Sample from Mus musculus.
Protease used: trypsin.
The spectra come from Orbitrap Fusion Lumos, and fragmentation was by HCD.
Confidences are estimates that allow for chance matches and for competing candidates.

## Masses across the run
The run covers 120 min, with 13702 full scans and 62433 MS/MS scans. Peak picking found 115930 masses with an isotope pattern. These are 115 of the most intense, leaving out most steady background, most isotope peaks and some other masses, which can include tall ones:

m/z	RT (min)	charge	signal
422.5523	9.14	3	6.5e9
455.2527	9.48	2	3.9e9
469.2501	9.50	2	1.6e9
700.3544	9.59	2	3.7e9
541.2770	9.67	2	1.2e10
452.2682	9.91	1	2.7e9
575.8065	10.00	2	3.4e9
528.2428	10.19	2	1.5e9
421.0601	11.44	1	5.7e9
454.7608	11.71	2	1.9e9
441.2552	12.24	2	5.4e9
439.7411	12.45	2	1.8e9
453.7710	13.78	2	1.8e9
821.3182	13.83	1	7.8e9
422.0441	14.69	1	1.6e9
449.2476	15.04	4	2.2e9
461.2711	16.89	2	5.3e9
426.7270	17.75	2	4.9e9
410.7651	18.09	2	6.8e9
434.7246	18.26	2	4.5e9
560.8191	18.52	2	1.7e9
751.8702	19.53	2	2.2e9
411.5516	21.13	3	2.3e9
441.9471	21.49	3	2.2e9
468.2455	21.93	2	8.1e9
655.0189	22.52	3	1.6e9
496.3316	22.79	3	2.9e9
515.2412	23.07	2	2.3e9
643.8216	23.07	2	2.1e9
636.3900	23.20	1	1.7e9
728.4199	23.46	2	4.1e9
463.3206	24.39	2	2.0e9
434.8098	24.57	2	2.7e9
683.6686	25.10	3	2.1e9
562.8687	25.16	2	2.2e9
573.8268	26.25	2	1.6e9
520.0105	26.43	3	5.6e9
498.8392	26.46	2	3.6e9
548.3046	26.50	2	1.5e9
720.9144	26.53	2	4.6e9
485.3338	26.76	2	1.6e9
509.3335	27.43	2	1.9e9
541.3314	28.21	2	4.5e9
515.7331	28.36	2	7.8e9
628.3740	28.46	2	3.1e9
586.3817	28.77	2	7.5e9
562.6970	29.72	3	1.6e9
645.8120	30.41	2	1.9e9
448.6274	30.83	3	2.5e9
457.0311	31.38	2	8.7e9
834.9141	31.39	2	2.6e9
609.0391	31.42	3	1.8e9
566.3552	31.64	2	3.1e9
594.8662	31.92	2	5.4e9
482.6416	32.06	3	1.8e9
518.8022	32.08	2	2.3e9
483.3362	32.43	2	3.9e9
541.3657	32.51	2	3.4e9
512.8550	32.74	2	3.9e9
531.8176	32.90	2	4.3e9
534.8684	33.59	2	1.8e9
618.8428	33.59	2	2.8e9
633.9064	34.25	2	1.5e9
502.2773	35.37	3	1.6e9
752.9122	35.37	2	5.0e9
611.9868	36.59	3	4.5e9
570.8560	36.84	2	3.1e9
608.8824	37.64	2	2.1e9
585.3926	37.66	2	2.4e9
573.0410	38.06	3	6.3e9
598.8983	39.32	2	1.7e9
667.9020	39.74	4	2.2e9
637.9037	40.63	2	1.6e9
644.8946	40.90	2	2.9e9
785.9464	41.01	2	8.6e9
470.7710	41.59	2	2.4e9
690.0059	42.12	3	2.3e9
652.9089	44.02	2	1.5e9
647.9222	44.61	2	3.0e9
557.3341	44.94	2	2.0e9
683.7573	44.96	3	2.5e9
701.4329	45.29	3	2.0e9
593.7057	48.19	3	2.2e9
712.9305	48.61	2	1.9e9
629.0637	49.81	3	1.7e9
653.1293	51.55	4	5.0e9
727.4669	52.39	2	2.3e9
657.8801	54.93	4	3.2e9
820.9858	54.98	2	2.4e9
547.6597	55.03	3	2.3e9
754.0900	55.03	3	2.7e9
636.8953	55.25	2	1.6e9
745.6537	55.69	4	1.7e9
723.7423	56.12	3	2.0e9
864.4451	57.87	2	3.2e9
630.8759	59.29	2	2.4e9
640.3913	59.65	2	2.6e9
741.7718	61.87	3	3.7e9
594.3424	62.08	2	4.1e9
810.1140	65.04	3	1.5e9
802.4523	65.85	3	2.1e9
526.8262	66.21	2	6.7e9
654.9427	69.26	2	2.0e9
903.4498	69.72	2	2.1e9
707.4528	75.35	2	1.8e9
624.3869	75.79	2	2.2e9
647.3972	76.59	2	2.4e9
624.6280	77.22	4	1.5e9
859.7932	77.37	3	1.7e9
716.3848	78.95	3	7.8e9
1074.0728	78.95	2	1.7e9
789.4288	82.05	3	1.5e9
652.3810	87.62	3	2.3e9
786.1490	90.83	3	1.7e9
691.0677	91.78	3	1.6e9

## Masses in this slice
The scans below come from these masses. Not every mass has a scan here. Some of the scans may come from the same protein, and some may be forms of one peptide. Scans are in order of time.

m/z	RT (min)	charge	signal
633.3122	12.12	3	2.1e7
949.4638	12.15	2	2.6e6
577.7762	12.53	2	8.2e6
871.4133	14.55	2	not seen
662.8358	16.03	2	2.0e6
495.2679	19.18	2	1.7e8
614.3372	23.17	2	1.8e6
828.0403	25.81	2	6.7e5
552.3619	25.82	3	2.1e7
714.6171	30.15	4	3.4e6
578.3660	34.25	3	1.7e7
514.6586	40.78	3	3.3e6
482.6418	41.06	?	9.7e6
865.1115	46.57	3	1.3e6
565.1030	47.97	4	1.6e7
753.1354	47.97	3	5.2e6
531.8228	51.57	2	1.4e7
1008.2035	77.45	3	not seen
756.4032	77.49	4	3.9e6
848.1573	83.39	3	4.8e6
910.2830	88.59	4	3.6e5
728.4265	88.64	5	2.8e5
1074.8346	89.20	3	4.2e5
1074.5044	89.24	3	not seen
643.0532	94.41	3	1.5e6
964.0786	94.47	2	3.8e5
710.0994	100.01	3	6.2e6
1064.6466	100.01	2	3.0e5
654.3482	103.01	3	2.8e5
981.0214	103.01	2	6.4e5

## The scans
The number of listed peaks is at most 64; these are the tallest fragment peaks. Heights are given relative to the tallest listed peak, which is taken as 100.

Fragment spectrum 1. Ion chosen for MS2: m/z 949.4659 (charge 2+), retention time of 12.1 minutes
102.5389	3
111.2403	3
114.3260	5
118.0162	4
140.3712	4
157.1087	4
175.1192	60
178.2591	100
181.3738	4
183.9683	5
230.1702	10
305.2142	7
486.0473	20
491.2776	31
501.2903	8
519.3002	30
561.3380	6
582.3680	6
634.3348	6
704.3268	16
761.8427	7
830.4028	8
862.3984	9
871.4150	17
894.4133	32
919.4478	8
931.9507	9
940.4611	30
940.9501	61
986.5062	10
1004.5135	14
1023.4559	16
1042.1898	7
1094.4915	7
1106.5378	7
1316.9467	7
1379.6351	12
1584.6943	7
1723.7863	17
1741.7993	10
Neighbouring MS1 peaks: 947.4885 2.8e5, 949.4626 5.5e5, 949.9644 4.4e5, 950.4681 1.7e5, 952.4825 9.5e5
Fragment assignments: 175.1192 y1 +R; 519.3002 y4 +TSR; 1004.5135 y9; 704.3268 y13²⁺; 761.8427 y14²⁺ +D; 491.2776 b2 +[TMTpro]-AD; 894.4133 b6; 1023.4559 b7 +E; 1094.4915 b8 +A; 1379.6351 b11 +VAD; 862.3984 b14²⁺ +TSR; 157.1087 y1-H2O; 501.2903 y4-H2O; 986.5062 y9-H2O; 940.4611 prec-H2O²⁺; 940.9501 prec-NH3²⁺; 305.2142 cleaved tag
Call: [TMTpro]-ADSSNDEAVADTSRR 0.99

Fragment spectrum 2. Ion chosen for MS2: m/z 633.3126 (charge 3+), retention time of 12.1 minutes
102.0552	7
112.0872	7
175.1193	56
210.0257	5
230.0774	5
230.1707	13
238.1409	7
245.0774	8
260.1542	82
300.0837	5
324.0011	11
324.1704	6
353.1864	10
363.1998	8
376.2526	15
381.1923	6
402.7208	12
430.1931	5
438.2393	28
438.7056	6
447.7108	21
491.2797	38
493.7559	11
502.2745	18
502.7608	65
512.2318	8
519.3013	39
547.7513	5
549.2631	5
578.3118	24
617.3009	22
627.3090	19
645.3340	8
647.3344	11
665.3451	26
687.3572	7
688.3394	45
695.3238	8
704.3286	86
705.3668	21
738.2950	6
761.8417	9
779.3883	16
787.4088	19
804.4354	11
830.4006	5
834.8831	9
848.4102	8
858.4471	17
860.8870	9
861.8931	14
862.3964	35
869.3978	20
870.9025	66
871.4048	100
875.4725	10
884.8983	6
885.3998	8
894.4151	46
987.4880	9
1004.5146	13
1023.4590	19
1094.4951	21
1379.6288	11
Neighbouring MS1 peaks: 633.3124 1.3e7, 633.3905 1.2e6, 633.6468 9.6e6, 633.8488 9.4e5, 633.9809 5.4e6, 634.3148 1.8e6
Same neutral mass as scan 1, at another charge and at about the same time. The peaks in common include that scan's b7, b8, b11, y1, y4, y9, y13²⁺ and y14²⁺.
Fragment assignments: 175.1193 y1 +R; 519.3013 y4 +TSR; 260.1542 y4²⁺; 705.3668 y6 +AD; 353.1864 y6²⁺; 804.4354 y7 +V; 402.7208 y7²⁺; 875.4725 y8 +A; 438.2393 y8²⁺; 1004.5146 y9 +E; 502.7608 y9²⁺; 617.3009 y11²⁺ +ND; 704.3286 y13²⁺ +SS; 761.8417 y14²⁺ +D; 376.2526 b1 +[TMTpro]-A; 491.2797 b2 +D; 578.3118 b3 +S; 665.3451 b4 +S; 779.3883 b5 +N; 894.4151 b6 +D; 1023.4590 b7 +E; 1094.4951 b8 +A; 1379.6288 b11 +VAD; 502.2745 y4-NH3; 687.3572 y6-H2O; 688.3394 y6-NH3; 787.4088 y7-NH3; 858.4471 y8-NH3; 987.4880 y9-NH3; 493.7559 y9-H2O²⁺; 695.3238 y13-H2O²⁺; 647.3344 b4-H2O; 627.3090 prec-H2O³⁺; 230.0774 int ND; 245.0774 int DE; 102.0552 E immonium; 112.0872 R-NH3 immonium
Call: [TMTpro]-ADSSNDEAVADTSRR 0.99

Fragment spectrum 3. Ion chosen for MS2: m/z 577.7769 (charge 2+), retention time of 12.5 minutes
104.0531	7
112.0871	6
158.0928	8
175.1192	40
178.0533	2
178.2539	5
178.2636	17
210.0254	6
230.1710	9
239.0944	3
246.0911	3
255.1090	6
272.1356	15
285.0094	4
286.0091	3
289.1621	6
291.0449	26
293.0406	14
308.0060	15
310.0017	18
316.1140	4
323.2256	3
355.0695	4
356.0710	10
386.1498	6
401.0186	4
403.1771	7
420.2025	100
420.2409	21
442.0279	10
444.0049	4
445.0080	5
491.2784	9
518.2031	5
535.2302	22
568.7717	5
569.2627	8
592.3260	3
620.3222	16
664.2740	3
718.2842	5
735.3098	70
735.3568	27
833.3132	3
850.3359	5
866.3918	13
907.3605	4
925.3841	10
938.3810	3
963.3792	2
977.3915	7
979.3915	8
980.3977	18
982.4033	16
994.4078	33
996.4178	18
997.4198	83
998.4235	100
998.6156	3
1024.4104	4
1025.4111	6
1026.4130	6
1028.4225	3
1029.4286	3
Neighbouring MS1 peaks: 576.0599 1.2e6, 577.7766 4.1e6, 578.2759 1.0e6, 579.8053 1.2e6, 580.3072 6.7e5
Fragment assignments: 175.1192 y1 +R; 289.1621 y2 +N; 420.2025 y3 +M; 535.2302 y4 +D; 664.2740 y5 +E; 735.3098 y6 +A; 420.2409 b1 +[TMTpro]-D; 491.2784 b2 +A; 620.3222 b3 +E; 866.3918 b5 +DM; 158.0928 y1-NH3; 272.1356 y2-NH3; 403.1771 y3-NH3; 518.2031 y4-NH3; 718.2842 y6-NH3; 592.3260 a3; 568.7717 prec-H2O²⁺; 569.2627 prec-NH3²⁺; 246.0911 int MN; 316.1140 int AED; 104.0531 M immonium; 112.0871 R-NH3 immonium
Call: [TMTpro]-DAEDMNR 0.99

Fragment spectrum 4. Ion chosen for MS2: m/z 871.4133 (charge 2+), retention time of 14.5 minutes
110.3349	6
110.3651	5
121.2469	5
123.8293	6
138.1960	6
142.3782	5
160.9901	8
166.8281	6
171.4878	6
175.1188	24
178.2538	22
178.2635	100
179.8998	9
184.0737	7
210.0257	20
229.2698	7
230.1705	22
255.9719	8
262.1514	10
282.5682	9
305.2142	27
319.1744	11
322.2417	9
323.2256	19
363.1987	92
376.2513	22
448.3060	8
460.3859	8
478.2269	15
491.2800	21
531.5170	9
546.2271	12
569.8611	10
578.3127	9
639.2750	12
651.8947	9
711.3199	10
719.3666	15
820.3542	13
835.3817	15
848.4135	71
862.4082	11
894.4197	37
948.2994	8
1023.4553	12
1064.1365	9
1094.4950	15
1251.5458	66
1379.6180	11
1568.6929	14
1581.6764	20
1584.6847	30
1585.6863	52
Compared with scan 2, the neutral mass is about 156.10 Da lighter. Recurring here: that scan's b1, b2, b3, b6, b7, b8, b11 and y1. Moved by the same mass: scan 2's y4 to 363.1987 (y3 here), y8 to 719.3666 (y7 here), y9 to 848.4135 (y8 here).
Fragment assignments: 175.1188 y1 +R; 262.1514 y2 +S; 363.1987 y3 +T; 478.2269 y4 +D; 719.3666 y7 +AVA; 848.4135 y8 +E; 1251.5458 y12; 376.2513 b1 +[TMTpro]-A; 491.2800 b2 +D; 578.3127 b3 +S; 894.4197 b6 +SND; 1023.4553 b7 +E; 1094.4950 b8 +A; 1379.6180 b11 +VAD; 862.4082 prec-H2O²⁺; 305.2142 cleaved tag
Call: [TMTpro]-ADSSNDEAVADTSR 0.99

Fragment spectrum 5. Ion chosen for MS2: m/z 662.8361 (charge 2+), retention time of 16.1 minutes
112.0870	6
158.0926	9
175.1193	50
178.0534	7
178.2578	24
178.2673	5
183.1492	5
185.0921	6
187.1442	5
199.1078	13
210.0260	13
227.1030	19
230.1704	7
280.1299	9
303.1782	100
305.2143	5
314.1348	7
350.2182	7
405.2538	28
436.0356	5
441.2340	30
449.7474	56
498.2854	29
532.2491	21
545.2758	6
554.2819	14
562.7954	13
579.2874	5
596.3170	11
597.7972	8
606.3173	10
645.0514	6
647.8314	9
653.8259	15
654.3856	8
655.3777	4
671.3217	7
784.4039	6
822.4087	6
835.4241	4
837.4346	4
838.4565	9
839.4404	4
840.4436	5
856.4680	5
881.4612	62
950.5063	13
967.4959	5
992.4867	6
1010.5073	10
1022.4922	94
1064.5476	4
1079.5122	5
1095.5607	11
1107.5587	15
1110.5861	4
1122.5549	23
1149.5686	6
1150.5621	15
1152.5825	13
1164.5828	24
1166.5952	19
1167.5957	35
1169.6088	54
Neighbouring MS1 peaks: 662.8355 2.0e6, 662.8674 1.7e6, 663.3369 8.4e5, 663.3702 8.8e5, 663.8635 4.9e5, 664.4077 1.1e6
Fragment assignments: 175.1193 y1 +R; 303.1782 y3 +GA; 532.2491 y6 +GGD; 449.7474 y9²⁺ +PLR; 562.7954 y11²⁺ +PE; 606.3173 y12²⁺ +S; 1022.4922 b10; 1079.5122 b11 +G; 1150.5621 b12 +A; 158.0926 y1-NH3; 671.3217 y7-NH3; 784.4039 y8-NH3; 881.4612 y9-NH3; 441.2340 y9-NH3²⁺; 1010.5073 y10-NH3; 1107.5587 y11-NH3; 554.2819 y11-NH3²⁺; 597.7972 y12-NH3²⁺; 280.1299 b3-H2O; 1122.5549 a12; 653.8259 prec-H2O²⁺; 185.0921 int SP; 199.1078 int PE-CO; 227.1030 int PE; 314.1348 int SPE; 596.3170 int PLRGGD; 112.0870 R-NH3 immonium
Call: [Acetyl]-ASPEPLRGGDGAR 0.99

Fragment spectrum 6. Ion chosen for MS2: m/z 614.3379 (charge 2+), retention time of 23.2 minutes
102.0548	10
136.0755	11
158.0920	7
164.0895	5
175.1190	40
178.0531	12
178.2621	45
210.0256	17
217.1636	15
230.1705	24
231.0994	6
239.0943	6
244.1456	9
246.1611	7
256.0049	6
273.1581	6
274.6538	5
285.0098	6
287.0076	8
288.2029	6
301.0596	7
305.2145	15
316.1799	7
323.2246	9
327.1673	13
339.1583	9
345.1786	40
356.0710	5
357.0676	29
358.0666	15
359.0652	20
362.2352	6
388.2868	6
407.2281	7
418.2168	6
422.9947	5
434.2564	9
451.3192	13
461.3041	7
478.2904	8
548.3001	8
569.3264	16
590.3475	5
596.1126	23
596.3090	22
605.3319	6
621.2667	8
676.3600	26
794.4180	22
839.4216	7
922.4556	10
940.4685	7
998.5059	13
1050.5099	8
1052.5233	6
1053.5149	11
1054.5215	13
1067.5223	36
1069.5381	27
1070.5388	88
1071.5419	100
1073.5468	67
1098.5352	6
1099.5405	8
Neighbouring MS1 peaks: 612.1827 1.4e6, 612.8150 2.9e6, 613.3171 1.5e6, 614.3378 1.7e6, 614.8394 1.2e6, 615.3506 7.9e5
Fragment assignments: 175.1190 y1 +R; 288.2029 y2 +L; 794.4180 y6; 434.2564 b1 +[TMTpro]-E; 548.3001 b2 +N; 676.3600 b3 +Q; 839.4216 b4 +Y; 940.4685 b5 +T; 158.0920 y1-NH3; 922.4556 b5-H2O; 605.3319 prec-H2O²⁺; 102.0548 E immonium; 136.0755 Y immonium; 305.2145 cleaved tag
Call: [TMTpro]-ENQYTLR 0.99

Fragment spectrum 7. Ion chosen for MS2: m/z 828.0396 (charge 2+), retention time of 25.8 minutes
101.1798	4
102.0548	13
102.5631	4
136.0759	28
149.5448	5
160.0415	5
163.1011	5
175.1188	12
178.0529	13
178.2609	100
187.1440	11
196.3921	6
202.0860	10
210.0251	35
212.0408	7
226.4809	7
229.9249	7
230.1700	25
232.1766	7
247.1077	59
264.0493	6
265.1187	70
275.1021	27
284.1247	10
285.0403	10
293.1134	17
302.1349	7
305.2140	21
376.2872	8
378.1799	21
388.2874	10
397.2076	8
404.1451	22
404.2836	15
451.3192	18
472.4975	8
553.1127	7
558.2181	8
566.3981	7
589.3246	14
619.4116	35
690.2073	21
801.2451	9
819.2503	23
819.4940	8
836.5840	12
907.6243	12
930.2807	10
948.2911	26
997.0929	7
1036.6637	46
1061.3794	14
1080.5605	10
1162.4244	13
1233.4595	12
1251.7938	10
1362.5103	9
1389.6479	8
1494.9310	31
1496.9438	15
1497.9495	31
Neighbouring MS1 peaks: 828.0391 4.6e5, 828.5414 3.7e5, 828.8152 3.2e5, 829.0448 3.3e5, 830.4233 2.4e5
Fragment assignments: 451.3192 y1 +K[TMTpro]; 619.4116 y3 +PA; 819.4940 y5 +AE; 1251.7938 y6 +K[TMTpro]; 404.2836 b1 +[TMTpro]-V; 836.5840 b2 +K[TMTpro]; 907.6243 b3 +A; 1036.6637 b4 +E; 376.2872 a1; 102.0548 E immonium; 305.2140 cleaved tag
Call: [TMTpro]-VK[TMTpro]AEPAK[TMTpro] 0.95

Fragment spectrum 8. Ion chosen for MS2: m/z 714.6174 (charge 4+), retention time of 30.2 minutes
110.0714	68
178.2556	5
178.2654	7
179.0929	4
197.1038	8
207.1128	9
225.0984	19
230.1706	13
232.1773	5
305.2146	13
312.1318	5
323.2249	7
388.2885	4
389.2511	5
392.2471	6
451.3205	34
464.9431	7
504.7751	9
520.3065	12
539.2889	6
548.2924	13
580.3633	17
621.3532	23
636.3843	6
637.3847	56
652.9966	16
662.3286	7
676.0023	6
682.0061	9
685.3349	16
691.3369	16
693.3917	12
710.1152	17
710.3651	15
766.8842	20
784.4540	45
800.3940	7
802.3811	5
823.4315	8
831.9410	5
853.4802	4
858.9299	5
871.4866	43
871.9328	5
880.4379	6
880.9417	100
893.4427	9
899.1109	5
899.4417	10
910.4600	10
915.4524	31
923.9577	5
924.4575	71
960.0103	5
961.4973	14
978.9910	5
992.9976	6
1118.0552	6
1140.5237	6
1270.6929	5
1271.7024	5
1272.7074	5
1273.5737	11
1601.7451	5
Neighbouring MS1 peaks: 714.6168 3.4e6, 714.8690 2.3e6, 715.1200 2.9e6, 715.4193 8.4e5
Fragment assignments: 451.3205 y1 +K[TMTpro]; 580.3633 y2 +E; 637.3847 y3 +G; 784.4540 y4 +F; 871.4866 y5 +S; 504.7751 y6²⁺ +H; 548.2924 y7²⁺ +S; 1118.0552 y17²⁺; 392.2471 b1 +[TMTpro]-S; 520.3065 b2 +Q; 621.3532 b3 +T; 961.4973 b6 +PQD; 766.8842 b11²⁺; 823.4315 b12²⁺ +I; 880.9417 b13²⁺ +D; 924.4575 b14²⁺ +S; 662.3286 b15³⁺ +H; 691.3369 b16³⁺ +S; 802.3811 b19³⁺ +FGE; 853.4802 y5-H2O; 539.2889 y7-H2O²⁺; 871.9328 b13-H2O²⁺; 915.4524 b14-H2O²⁺; 710.1152 prec-H2O⁴⁺; 710.3651 prec-NH3⁴⁺; 197.1038 int SH-CO; 225.0984 int SH; 312.1318 int SHS; 110.0714 H immonium; 305.2146 cleaved tag
Call: [TMTpro]-SQTPQDTNRAEIDSHSFGEK[TMTpro] 0.99

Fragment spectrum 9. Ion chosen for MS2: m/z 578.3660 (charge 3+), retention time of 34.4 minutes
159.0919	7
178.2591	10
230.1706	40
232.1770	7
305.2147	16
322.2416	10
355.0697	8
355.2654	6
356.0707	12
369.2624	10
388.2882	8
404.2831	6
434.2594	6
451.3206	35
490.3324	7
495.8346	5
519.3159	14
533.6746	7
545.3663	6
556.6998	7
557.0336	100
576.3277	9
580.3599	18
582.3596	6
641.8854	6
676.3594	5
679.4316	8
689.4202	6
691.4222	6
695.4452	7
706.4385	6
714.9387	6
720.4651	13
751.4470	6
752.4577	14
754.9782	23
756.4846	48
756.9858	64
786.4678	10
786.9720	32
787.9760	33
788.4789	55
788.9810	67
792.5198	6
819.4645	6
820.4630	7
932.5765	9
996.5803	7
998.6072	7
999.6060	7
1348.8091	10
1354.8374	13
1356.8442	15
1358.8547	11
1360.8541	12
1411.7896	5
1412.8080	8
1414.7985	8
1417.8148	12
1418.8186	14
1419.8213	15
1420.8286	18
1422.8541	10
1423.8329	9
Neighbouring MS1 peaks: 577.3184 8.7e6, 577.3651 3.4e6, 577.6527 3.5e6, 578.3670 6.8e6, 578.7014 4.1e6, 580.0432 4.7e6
Fragment assignments: 451.3206 y1 +K[TMTpro]; 580.3599 y2 +E; 679.4316 y3 +V; 792.5198 y4 +L; 996.5803 y6 +GM[Oxidation]; 369.2624 b1²⁺ +[TMTpro]-K[TMTpro]; 641.8854 b6²⁺; 932.5765 y6-CH4SO; 519.3159 b4-NH3²⁺; 557.0336 prec-CH4SO³⁺; 305.2147 cleaved tag
Call: [TMTpro]-K[TMTpro]GM[Oxidation]LVEK[TMTpro] 0.90

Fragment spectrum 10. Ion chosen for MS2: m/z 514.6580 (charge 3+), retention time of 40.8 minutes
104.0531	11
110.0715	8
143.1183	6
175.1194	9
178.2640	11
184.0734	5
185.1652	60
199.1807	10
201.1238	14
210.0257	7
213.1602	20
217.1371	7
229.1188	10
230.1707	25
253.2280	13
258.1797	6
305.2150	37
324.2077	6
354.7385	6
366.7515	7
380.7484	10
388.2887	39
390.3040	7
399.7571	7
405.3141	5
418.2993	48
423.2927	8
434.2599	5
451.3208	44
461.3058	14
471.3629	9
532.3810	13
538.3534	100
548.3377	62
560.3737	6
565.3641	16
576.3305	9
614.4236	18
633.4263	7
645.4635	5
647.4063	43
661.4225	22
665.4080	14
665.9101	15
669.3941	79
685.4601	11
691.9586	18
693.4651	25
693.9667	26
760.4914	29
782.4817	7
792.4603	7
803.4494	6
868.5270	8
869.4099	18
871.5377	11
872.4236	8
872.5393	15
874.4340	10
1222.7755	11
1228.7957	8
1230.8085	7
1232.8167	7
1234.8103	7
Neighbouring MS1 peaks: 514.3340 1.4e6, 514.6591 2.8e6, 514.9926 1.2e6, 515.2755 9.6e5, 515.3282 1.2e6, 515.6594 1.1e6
Fragment assignments: 451.3208 y1 +K[TMTpro]; 538.3534 y2 +S; 669.3941 y3 +M; 782.4817 y4 +L; 665.4080 y6²⁺ +K[TMTpro]D; 213.1602 b2 +IV; 645.4635 b3 +K[TMTpro]; 760.4914 b4 +D; 380.7484 b4²⁺; 185.1652 a2; 647.4063 int VK[TMTpro]D; 661.4225 int K[TMTpro]DL; 792.4603 int K[TMTpro]DLM; 104.0531 M immonium; 305.2150 cleaved tag; 665.9101 y6²⁺ isotope
Call: IVK[TMTpro]DLMSK[TMTpro] 0.99

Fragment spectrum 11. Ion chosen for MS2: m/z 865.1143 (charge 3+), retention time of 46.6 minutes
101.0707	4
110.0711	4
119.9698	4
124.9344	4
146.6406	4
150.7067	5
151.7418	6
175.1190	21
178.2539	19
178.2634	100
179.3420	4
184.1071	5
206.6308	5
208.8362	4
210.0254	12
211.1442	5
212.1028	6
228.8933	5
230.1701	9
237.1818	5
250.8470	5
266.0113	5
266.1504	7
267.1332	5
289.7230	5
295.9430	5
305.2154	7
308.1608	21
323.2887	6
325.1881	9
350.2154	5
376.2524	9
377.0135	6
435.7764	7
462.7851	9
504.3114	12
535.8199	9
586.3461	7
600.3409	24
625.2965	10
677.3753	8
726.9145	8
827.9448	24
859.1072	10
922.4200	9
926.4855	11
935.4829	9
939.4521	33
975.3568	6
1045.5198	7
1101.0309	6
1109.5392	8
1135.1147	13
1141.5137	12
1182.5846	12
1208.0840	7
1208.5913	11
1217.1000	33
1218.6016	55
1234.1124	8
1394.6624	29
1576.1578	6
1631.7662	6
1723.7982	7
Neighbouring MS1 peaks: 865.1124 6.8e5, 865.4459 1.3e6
Fragment assignments: 175.1190 y1 +R; 625.2965 y5; 939.4521 y8 +QSV; 1141.5137 y10 +SD; 1394.6624 y13 +PGV; 1723.7982 y16 +AEE; 1045.5198 y19²⁺ +PLR; 1109.5392 y20²⁺ +Q; 376.2524 b1 +[TMTpro]-A; 504.3114 b2 +Q; 435.7764 b5²⁺ +PLR; 535.8199 b7²⁺ +AE; 600.3409 b8²⁺ +E; 677.3753 b10²⁺ +PG; 726.9145 b11²⁺ +V; 827.9448 b13²⁺ +SD; 935.4829 b15²⁺ +QS; 922.4200 y8-NH3; 1101.0309 y20-NH3²⁺; 462.7851 b6-NH3²⁺; 926.4855 b15-H2O²⁺; 859.1072 prec-H2O³⁺; 101.0707 Q immonium; 305.2154 cleaved tag
Call: [TMTpro]-AQPLRAEEPGVSDQSVFSSER 0.99

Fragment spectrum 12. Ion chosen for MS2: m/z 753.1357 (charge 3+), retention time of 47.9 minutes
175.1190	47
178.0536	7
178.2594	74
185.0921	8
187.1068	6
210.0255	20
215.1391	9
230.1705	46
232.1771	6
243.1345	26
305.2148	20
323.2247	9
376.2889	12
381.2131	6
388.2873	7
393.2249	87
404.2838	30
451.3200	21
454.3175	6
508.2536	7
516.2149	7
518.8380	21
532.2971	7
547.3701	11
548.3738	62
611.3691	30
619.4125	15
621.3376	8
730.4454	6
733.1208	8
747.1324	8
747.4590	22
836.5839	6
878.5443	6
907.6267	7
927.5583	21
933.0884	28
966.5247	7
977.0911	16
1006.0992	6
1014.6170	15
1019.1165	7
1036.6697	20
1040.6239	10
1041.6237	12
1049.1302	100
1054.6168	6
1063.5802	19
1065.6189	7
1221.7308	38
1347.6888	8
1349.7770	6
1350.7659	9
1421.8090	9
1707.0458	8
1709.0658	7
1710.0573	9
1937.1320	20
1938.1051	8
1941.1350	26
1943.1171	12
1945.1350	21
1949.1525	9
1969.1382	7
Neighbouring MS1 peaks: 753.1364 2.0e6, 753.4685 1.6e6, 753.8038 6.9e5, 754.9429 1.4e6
Compared with scan 7, this peptide measures about 602.32 Da heavier. Shared peaks include that scan's b1, b2, b3 and b4. Moved by the same mass: scan 7's y3 to 1221.7308 (y8 here), y5 to 1421.8090 (y10 here).
Fragment assignments: 175.1190 y1 +R; 393.2249 y3 +AF; 508.2536 y4 +D; 621.3376 y5 +I; 1221.7308 y8 +PAK[TMTpro]; 611.3691 y8²⁺; 1350.7659 y9 +E; 1421.8090 y10 +A; 927.5583 y11²⁺ +K[TMTpro]; 404.2838 b1 +[TMTpro]-V; 836.5839 b2 +K[TMTpro]; 907.6267 b3 +A; 454.3175 b3²⁺; 1036.6697 b4 +E; 518.8380 b4²⁺; 933.0884 b9²⁺; 376.2889 a1; 747.1324 prec-H2O³⁺; 747.4590 prec-NH3³⁺; 730.4454 int K[TMTpro]AEP; 305.2148 cleaved tag
Call: [TMTpro]-VK[TMTpro]AEPAK[TMTpro]IDAFR 0.99

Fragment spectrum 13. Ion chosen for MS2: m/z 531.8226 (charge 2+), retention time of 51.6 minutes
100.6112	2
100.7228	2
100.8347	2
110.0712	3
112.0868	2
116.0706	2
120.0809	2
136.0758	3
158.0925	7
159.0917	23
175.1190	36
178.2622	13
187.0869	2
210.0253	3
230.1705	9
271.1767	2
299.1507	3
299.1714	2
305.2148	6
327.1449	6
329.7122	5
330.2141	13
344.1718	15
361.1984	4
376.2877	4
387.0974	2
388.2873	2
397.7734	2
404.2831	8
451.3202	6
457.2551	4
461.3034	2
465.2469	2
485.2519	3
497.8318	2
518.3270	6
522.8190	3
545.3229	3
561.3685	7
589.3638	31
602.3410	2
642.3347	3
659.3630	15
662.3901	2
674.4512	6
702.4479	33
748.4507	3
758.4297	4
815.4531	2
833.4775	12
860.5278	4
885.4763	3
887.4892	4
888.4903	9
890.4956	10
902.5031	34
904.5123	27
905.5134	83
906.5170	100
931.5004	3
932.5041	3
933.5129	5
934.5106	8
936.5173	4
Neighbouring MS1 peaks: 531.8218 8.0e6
Fragment assignments: 175.1190 y1 +R; 361.1984 y2 +W; 545.3229 y4 +AL; 602.3410 y5 +G; 659.3630 y6 +G; 404.2831 b1 +[TMTpro]-V; 461.3034 b2 +G; 518.3270 b3 +G; 589.3638 b4 +A; 702.4479 b5 +L; 158.0925 y1-NH3; 344.1718 y2-NH3; 457.2551 y3-NH3; 642.3347 y6-NH3; 376.2877 a1; 561.3685 a4; 674.4512 a5; 522.8190 prec-H2O²⁺; 299.1714 int GGAL; 112.0868 R-NH3 immonium; 159.0917 W immonium; 305.2148 cleaved tag
Call: [TMTpro]-VGGALWR 0.99

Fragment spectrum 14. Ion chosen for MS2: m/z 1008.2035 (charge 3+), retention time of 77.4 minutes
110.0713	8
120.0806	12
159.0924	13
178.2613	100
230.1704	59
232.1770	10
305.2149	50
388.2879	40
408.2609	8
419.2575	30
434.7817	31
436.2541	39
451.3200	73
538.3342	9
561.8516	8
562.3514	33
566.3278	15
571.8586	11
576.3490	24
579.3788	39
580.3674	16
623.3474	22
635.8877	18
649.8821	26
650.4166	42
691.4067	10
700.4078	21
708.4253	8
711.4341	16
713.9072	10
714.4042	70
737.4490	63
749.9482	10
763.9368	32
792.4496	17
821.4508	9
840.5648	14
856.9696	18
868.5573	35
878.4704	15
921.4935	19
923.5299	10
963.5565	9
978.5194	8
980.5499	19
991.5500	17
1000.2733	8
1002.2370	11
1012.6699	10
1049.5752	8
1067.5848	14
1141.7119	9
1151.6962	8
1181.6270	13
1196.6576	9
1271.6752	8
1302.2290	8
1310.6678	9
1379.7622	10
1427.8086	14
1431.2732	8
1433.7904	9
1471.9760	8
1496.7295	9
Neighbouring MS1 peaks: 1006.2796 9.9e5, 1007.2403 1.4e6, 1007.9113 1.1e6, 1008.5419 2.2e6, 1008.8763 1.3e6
Fragment assignments: 451.3200 y1 +K[TMTpro]; 579.3788 y2 +Q; 650.4166 y3 +A; 737.4490 y4 +S; 923.5299 y5 +W; 980.5499 y6 +G; 1067.5848 y7 +S; 1181.6270 y8 +N; 1310.6678 y9 +E; 1496.7295 y11 +GE; 436.2541 b1 +[TMTpro]-M; 868.5573 b2 +K[TMTpro]; 434.7817 b2²⁺; 1151.6962 b4 +PW; 576.3490 b4²⁺; 649.8821 b5²⁺ +F; 1427.8086 b6 +E; 714.4042 b6²⁺; 763.9368 b7²⁺ +V; 792.4496 b8²⁺ +G; 856.9696 b9²⁺ +E; 921.4935 b10²⁺ +E; 978.5194 b11²⁺ +N; 562.3514 y2-NH3; 1049.5752 y7-H2O; 408.2609 a1; 840.5648 a2; 120.0806 F immonium; 159.0924 W immonium; 305.2149 cleaved tag
Call: [TMTpro]-MK[TMTpro]PWFEVGEENSGWSAQK[TMTpro] 0.99
Further peaks fit a co-eluting peptide: [TMTpro]-NFGPTGIGFGGLTQQVEK[TMTpro]K[TMTpro]E (3+), giving 566.3278 b2; 580.3674 y2; 623.3474 b3; 821.4508 b5; 878.4704 b6; 991.5500 b7; 1012.6699 y3; 1141.7119 y4

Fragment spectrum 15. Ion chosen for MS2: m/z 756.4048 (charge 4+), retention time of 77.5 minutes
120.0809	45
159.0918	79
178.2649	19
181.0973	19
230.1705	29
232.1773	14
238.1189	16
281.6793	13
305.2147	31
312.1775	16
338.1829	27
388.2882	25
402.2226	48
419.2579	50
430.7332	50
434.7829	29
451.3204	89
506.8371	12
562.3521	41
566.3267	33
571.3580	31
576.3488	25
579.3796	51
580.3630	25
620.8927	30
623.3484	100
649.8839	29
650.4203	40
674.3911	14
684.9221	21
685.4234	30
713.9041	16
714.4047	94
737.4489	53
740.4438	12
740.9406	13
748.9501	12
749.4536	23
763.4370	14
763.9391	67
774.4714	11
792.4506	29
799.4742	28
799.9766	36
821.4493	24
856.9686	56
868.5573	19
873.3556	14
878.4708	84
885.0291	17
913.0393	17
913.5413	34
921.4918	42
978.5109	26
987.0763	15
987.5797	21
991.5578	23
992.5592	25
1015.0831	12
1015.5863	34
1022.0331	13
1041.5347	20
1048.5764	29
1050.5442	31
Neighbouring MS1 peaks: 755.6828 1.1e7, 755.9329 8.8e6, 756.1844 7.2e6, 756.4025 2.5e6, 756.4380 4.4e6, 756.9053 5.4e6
Same neutral mass as scan 14, in a different charge state and at about the same time. Recurring here: that scan's b8²⁺, b9²⁺, b10²⁺, b11²⁺, y1, y2, y3 and y4.
Fragment assignments: 451.3204 y1 +K[TMTpro]; 579.3796 y2 +Q; 650.4203 y3 +A; 737.4489 y4 +S; 868.5573 b2 +[TMTpro]-MK[TMTpro]; 434.7829 b2²⁺; 576.3488 b4²⁺ +PW; 649.8839 b5²⁺ +F; 714.4047 b6²⁺ +E; 763.9391 b7²⁺ +V; 792.4506 b8²⁺ +G; 856.9686 b9²⁺ +E; 921.4918 b10²⁺ +E; 978.5109 b11²⁺ +N; 1022.0331 b12²⁺ +S; 1050.5442 b13²⁺ +G; 562.3521 y2-NH3; 281.6793 y2-NH3²⁺; 1041.5347 b13-H2O²⁺; 120.0809 F immonium; 159.0918 W immonium; 305.2147 cleaved tag
Call: [TMTpro]-MK[TMTpro]PWFEVGEENSGWSAQK[TMTpro] 0.99
Further peaks fit a co-eluting peptide: [TMTpro]-NFGPTGIGFGGLTQQVEK[TMTpro]K[TMTpro]E (4+), giving 566.3267 b2; 580.3630 y2; 623.3484 b3; 821.4493 b5; 878.4708 b6; 991.5578 b7; 1048.5764 b8

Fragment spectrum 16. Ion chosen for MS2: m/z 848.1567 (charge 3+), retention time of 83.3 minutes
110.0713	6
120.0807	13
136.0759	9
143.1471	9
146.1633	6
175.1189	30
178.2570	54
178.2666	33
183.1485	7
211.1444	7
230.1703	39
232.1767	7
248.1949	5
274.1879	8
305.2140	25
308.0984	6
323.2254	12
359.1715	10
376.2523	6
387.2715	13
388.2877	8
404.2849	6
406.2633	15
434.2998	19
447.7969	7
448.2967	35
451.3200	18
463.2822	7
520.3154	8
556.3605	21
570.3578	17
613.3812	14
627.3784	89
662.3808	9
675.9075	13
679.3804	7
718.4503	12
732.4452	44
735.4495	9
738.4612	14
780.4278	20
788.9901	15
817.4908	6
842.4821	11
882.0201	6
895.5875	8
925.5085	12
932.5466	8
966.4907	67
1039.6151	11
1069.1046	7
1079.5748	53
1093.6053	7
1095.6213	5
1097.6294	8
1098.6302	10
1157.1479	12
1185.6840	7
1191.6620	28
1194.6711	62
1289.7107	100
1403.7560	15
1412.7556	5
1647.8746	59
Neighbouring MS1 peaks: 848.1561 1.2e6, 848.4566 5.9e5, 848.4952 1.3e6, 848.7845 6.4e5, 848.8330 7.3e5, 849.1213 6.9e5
Fragment assignments: 175.1189 y1 +R; 274.1879 y2 +V; 387.2715 y3 +L; 679.3804 y5 +YE; 780.4278 y6 +T; 966.4907 y8 +GE; 1079.5748 y9 +L; 1289.7107 y11 +PL; 1403.7560 y12 +N; 1647.8746 y14 +PF; 1069.1046 y16²⁺ +GK[TMTpro]; 406.2633 b1 +[TMTpro]-T; 463.2822 b2 +G; 895.5875 b3 +K[TMTpro]; 448.2967 b3²⁺; 570.3578 b5²⁺ +PF; 627.3784 b6²⁺ +N; 675.9075 b7²⁺ +P; 732.4452 b8²⁺ +L; 788.9901 b9²⁺ +L; 882.0201 b11²⁺ +GE; 932.5466 b12²⁺ +T; 842.4821 prec-NH3³⁺; 183.1485 int PL-CO; 211.1444 int PL; 359.1715 int PFN; 120.0807 F immonium; 136.0759 Y immonium; 305.2140 cleaved tag
Call: [TMTpro]-TGK[TMTpro]PFNPLLGETYELVR 0.99

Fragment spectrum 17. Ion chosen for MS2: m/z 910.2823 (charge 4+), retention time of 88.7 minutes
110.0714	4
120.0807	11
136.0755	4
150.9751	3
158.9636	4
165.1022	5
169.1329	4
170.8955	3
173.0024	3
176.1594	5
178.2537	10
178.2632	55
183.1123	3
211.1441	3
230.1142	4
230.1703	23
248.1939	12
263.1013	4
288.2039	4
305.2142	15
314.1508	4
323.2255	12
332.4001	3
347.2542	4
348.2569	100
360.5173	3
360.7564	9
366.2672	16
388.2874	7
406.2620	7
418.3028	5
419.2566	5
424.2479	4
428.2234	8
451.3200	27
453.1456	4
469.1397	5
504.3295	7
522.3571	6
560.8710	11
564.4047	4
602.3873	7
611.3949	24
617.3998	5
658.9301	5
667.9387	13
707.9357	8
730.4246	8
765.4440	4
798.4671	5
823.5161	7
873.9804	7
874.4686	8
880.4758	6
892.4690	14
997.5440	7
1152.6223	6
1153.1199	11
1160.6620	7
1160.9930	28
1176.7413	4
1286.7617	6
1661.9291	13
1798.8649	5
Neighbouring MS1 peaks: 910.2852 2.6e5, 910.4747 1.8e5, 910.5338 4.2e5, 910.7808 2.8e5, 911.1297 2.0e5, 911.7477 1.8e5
Fragment assignments: 451.3200 y1 +K[TMTpro]; 522.3571 y2 +A; 765.4440 y4 +EN; 880.4758 y5 +D; 730.4246 y7²⁺ +K[TMTpro]F; 873.9804 y10²⁺ +TAD; 1152.6223 y15²⁺; 419.2566 b1 +[TMTpro]-N; 504.3295 b4²⁺ +GVK[TMTpro]; 560.8710 b5²⁺ +I; 611.3949 b6²⁺ +T; 667.9387 b7²⁺ +L; 823.5161 b10²⁺ +PVD; 602.3873 b6-H2O²⁺; 658.9301 b7-H2O²⁺; 120.0807 F immonium; 305.2142 cleaved tag; 1153.1199 y15²⁺ isotope
Call: [TMTpro]-NGVK[TMTpro]ITLPVDFVTADK[TMTpro]FDENAK[TMTpro] 0.99

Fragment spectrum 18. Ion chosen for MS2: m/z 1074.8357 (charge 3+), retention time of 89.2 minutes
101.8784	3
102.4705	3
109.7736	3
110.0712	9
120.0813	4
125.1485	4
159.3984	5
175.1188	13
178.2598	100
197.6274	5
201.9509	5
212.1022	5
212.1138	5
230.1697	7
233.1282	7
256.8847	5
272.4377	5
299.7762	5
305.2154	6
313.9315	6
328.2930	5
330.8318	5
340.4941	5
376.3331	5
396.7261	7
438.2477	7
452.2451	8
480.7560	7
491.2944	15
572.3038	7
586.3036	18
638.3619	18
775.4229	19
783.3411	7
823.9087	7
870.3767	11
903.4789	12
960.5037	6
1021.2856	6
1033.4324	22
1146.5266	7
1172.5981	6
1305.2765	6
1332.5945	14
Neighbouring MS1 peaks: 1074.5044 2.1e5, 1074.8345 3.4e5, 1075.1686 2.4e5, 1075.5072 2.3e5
Fragment assignments: 175.1188 y1 +R; 783.3411 y6; 870.3767 y7 +S; 1033.4324 y8 +Y; 1146.5266 y9 +I; 1332.5945 y10 +W; 491.2944 b1 +[TMTpro]-W; 638.3619 b2 +F; 775.4229 b3 +H; 903.4789 b4 +Q; 452.2451 b4²⁺; 960.5037 b5 +G; 480.7560 b5²⁺; 586.3036 b7²⁺ +PN; 823.9087 b12²⁺; 212.1022 int PN; 110.0712 H immonium; 120.0813 F immonium; 305.2154 cleaved tag
Call: [TMTpro]-WFHQGPNPYSGAQDWIYSGSYWDR via the M+1 peak 0.98

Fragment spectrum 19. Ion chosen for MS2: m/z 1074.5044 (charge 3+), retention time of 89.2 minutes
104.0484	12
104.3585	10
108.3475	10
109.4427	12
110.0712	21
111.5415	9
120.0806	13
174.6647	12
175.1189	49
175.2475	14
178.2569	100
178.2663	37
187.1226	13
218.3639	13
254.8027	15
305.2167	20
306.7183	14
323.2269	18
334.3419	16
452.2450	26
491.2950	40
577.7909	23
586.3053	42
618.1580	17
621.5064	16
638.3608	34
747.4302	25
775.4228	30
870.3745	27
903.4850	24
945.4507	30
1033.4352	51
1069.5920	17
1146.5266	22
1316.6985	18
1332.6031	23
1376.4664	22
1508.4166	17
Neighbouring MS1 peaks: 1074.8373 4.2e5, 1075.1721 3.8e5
Fragment assignments: 175.1189 y1 +R; 870.3745 y7; 1033.4352 y8 +Y; 1146.5266 y9 +I; 1332.6031 y10 +W; 491.2950 b1 +[TMTpro]-W; 638.3608 b2 +F; 775.4228 b3 +H; 903.4850 b4 +Q; 452.2450 b4²⁺; 586.3053 b7²⁺ +GPN; 945.4507 b14²⁺; 577.7909 b7-NH3²⁺; 747.4302 a3; 110.0712 H immonium; 120.0806 F immonium; 305.2167 cleaved tag
Call: [TMTpro]-WFHQGPNPYSGAQDWIYSGSYWDR 0.90

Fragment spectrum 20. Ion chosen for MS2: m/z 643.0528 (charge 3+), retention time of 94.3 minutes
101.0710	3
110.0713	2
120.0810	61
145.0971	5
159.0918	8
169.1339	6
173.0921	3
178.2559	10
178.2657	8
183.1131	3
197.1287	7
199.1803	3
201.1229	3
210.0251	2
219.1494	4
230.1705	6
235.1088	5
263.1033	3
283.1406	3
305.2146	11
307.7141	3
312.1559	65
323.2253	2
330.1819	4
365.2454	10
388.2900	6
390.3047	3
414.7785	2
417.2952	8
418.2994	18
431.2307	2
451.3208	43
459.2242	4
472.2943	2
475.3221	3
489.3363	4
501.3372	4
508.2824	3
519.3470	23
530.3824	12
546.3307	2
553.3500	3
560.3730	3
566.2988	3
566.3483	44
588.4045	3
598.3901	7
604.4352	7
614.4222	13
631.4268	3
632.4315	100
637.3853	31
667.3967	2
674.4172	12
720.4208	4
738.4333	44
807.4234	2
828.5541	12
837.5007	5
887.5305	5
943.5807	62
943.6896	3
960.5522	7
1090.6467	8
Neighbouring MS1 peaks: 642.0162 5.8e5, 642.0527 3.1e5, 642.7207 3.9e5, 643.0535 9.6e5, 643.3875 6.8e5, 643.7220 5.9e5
Fragment assignments: 451.3208 y1 +K[TMTpro]; 566.3483 y2 +D; 637.3853 y3 +A; 738.4333 y4 +T; 837.5007 y5 +V; 418.2994 b1 +[TMTpro]-I; 519.3470 b2 +T; 632.4315 b3 +L; 828.5541 b5 +PV; 943.5807 b6 +D; 1090.6467 b7 +F; 720.4208 y4-H2O; 501.3372 b2-H2O; 614.4222 b3-H2O; 390.3047 a1; 604.4352 a3; 145.0971 int TA-CO; 169.1339 int PV-CO; 173.0921 int TA; 183.1131 int VT-H2O; 197.1287 int PV; 201.1229 int VT; 235.1088 int DF-CO; 263.1033 int DF; 312.1559 int PVD; 459.2242 int PVDF; 120.0810 F immonium; 305.2146 cleaved tag
Call: [TMTpro]-ITLPVDFVTADK[TMTpro] 0.99

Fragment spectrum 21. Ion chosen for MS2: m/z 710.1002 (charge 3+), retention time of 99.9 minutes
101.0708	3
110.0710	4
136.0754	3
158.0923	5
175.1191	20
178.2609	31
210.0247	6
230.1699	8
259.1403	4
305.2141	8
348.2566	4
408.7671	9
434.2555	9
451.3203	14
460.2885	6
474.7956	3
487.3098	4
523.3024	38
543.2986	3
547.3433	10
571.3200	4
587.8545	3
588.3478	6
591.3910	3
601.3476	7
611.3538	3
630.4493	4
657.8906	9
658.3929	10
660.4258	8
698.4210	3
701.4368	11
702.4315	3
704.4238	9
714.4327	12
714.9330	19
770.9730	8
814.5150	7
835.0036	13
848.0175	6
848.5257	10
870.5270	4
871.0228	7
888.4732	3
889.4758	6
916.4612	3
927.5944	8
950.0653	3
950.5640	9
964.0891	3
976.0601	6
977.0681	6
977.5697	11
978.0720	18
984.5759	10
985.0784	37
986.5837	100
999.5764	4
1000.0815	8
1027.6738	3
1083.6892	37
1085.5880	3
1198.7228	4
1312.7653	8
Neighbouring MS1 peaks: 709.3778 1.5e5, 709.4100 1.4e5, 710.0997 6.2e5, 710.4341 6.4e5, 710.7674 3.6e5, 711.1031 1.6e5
Fragment assignments: 175.1191 y1 +R; 460.2885 y4 +ALT; 588.3478 y5 +Q; 701.4368 y6 +L; 814.5150 y7 +L; 927.5944 y8 +L; 1083.6892 y10 +GV; 1198.7228 y11 +D; 1312.7653 y12 +N; 848.0175 y15²⁺ +IIR; 434.2555 b1 +[TMTpro]-E; 547.3433 b2 +I; 660.4258 b3 +I; 408.7671 b4²⁺ +R; 523.3024 b6²⁺ +ND; 601.3476 b8²⁺ +GV; 657.8906 b9²⁺ +L; 714.4327 b10²⁺ +L; 770.9730 b11²⁺ +L; 835.0036 b12²⁺ +Q; 870.5270 b13²⁺ +A; 158.0923 y1-NH3; 259.1403 y2-NH3; 571.3200 y5-NH3; 1085.5880 b7-NH3; 543.2986 b7-NH3²⁺; 704.4238 prec-NH3³⁺; 101.0708 Q immonium; 305.2141 cleaved tag; 658.3929 b9²⁺ isotope; 714.9330 b10²⁺ isotope; 848.5257 y15²⁺ isotope; 871.0228 b13²⁺ isotope
Call: [TMTpro]-EIIRNDGVLLLQALTR 0.99

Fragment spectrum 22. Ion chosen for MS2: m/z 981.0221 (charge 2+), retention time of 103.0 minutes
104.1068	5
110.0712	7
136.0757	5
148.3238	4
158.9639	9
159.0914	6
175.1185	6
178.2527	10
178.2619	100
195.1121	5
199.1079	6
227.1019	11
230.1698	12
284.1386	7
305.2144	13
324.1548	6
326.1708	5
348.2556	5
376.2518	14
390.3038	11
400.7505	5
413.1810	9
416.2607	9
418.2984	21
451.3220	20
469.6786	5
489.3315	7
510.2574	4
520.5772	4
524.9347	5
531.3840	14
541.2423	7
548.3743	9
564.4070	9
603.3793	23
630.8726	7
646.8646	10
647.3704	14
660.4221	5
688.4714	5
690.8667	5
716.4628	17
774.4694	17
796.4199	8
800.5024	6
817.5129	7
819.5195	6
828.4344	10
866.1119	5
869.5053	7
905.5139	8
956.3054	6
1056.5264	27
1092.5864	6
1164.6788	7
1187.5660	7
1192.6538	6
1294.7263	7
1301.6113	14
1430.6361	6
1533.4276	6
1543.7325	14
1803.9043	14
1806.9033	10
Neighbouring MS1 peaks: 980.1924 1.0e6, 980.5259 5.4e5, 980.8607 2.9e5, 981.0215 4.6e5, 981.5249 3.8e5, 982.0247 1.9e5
Fragment assignments: 175.1185 y1 +R; 416.2607 y3 +QI; 828.4344 y6 +PWE; 1056.5264 y8 +PM; 1187.5660 y9 +M; 1301.6113 y10 +N; 1430.6361 y11 +E; 1543.7325 y12 +L; 418.2984 b1 +[TMTpro]-L; 531.3840 b2 +L; 660.4221 b3 +E; 774.4694 b4 +N; 905.5139 b5 +M; 390.3038 a1; 413.1810 int PWE; 541.2423 int PWEQ; 159.0914 W immonium; 305.2144 cleaved tag
Call: [TMTpro]-LLENMPMPWEQIR 0.99

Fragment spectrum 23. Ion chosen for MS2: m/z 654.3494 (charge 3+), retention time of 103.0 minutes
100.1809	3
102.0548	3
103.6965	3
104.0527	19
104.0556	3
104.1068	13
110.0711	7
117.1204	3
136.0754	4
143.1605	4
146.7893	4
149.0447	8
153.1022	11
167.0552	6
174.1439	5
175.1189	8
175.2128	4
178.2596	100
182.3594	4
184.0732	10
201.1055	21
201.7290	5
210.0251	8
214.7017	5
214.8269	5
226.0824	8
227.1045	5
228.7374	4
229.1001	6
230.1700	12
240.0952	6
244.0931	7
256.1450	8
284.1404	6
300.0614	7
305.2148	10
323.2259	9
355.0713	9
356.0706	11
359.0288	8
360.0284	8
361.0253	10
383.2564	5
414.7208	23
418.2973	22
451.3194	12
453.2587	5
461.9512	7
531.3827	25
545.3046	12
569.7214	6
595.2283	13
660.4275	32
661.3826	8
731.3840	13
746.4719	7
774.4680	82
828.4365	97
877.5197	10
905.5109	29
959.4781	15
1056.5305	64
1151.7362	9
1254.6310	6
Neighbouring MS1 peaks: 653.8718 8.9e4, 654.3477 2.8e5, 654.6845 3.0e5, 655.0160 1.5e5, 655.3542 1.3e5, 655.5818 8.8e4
Same neutral mass as scan 22, at another charge and at about the same time. The peaks in common include scan 22's b1, b2, b3, b4, b5, y1, y6 and y8.
Fragment assignments: 175.1189 y1 +R; 545.3046 y4 +EQI; 731.3840 y5 +W; 828.4365 y6 +P; 414.7208 y6²⁺; 959.4781 y7 +M; 1056.5305 y8 +P; 418.2973 b1 +[TMTpro]-L; 531.3827 b2 +L; 660.4275 b3 +E; 774.4680 b4 +N; 905.5109 b5 +M; 746.4719 a4; 877.5197 a5; 201.1055 int MP-CO; 226.0824 int EN-H2O; 229.1001 int MP; 244.0931 int EN; 256.1450 int PW-CO; 284.1404 int PW; 102.0548 E immonium; 104.0527 M immonium; 305.2148 cleaved tag
Call: [TMTpro]-LLENMPMPWEQIR 0.99

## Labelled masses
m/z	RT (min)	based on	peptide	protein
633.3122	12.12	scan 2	[TMTpro]-ADSSNDEAVADTSRR	Lama4
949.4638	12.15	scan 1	[TMTpro]-ADSSNDEAVADTSRR	Lama4
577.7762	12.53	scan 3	[TMTpro]-DAEDMNR	Lama4
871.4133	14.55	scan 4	[TMTpro]-ADSSNDEAVADTSR	Lama4
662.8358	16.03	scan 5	[Acetyl]-ASPEPLRGGDGAR	Sync
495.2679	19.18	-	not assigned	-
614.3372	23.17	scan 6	[TMTpro]-ENQYTLR	Lama4
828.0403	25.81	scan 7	[TMTpro]-VK[TMTpro]AEPAK[TMTpro]	Pgk1
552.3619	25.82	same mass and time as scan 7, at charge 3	[TMTpro]-VK[TMTpro]AEPAK[TMTpro]	Pgk1
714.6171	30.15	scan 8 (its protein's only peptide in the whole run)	[TMTpro]-SQTPQDTNRAEIDSHSFGEK[TMTpro]	Bnip3 (rests on one peptide)
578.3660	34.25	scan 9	[TMTpro]-K[TMTpro]GM[Oxidation]LVEK[TMTpro]	Lama4
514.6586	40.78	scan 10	IVK[TMTpro]DLMSK[TMTpro]	Pgk1
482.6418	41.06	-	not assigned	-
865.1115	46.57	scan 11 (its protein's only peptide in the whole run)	[TMTpro]-AQPLRAEEPGVSDQSVFSSER	Tmpo (rests on one peptide)
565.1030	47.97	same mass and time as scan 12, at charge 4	[TMTpro]-VK[TMTpro]AEPAK[TMTpro]IDAFR	Pgk1
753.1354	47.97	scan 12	[TMTpro]-VK[TMTpro]AEPAK[TMTpro]IDAFR	Pgk1
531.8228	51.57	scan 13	[TMTpro]-VGGALWR	Lama4
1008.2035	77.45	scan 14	[TMTpro]-MK[TMTpro]PWFEVGEENSGWSAQK[TMTpro]	Uso1
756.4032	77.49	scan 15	[TMTpro]-MK[TMTpro]PWFEVGEENSGWSAQK[TMTpro]	Uso1
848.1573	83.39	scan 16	[TMTpro]-TGK[TMTpro]PFNPLLGETYELVR	Osbpl1a
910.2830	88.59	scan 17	[TMTpro]-NGVK[TMTpro]ITLPVDFVTADK[TMTpro]FDENAK[TMTpro]	Pgk1
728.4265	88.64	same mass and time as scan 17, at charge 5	[TMTpro]-NGVK[TMTpro]ITLPVDFVTADK[TMTpro]FDENAK[TMTpro]	Pgk1
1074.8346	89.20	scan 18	[TMTpro]-WFHQGPNPYSGAQDWIYSGSYWDR via the M+1 peak	Osbpl1a
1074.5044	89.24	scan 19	[TMTpro]-WFHQGPNPYSGAQDWIYSGSYWDR	Osbpl1a
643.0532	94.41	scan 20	[TMTpro]-ITLPVDFVTADK[TMTpro]	Pgk1
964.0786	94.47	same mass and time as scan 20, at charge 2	[TMTpro]-ITLPVDFVTADK[TMTpro]	Pgk1
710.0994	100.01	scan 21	[TMTpro]-EIIRNDGVLLLQALTR	Uso1
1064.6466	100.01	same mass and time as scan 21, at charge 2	[TMTpro]-EIIRNDGVLLLQALTR	Uso1
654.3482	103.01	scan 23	[TMTpro]-LLENMPMPWEQIR	Prpf8
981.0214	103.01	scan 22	[TMTpro]-LLENMPMPWEQIR	Prpf8

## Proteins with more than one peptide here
- Scans 1, 2, 3, 4, 6, 9 and 13: 6 peptides of Laminin subunit alpha-4 (Lama4, P97927). These scans cover residues 322-328, 359-365, 494-500 and 676-697 of its 1816 residues.
- Scans 7, 10, 12, 17 and 20: 5 peptides of Phosphoglycerate kinase 1 (Pgk1, P09411). These scans cover residues 140-151, 265-272 and 276-297 of its 417 residues.
- Scans 14, 15 and 21: 2 peptides of General vesicular transport factor p115 (Uso1, Q9Z1Z0). These scans cover residues 180-195 and 259-276 of its 959 residues.
- Scans 16, 18 and 19: 2 peptides of Oxysterol-binding protein-related protein 1 (Osbpl1a, Q91XL9). These scans cover residues 621-637 and 918-941 of its 950 residues.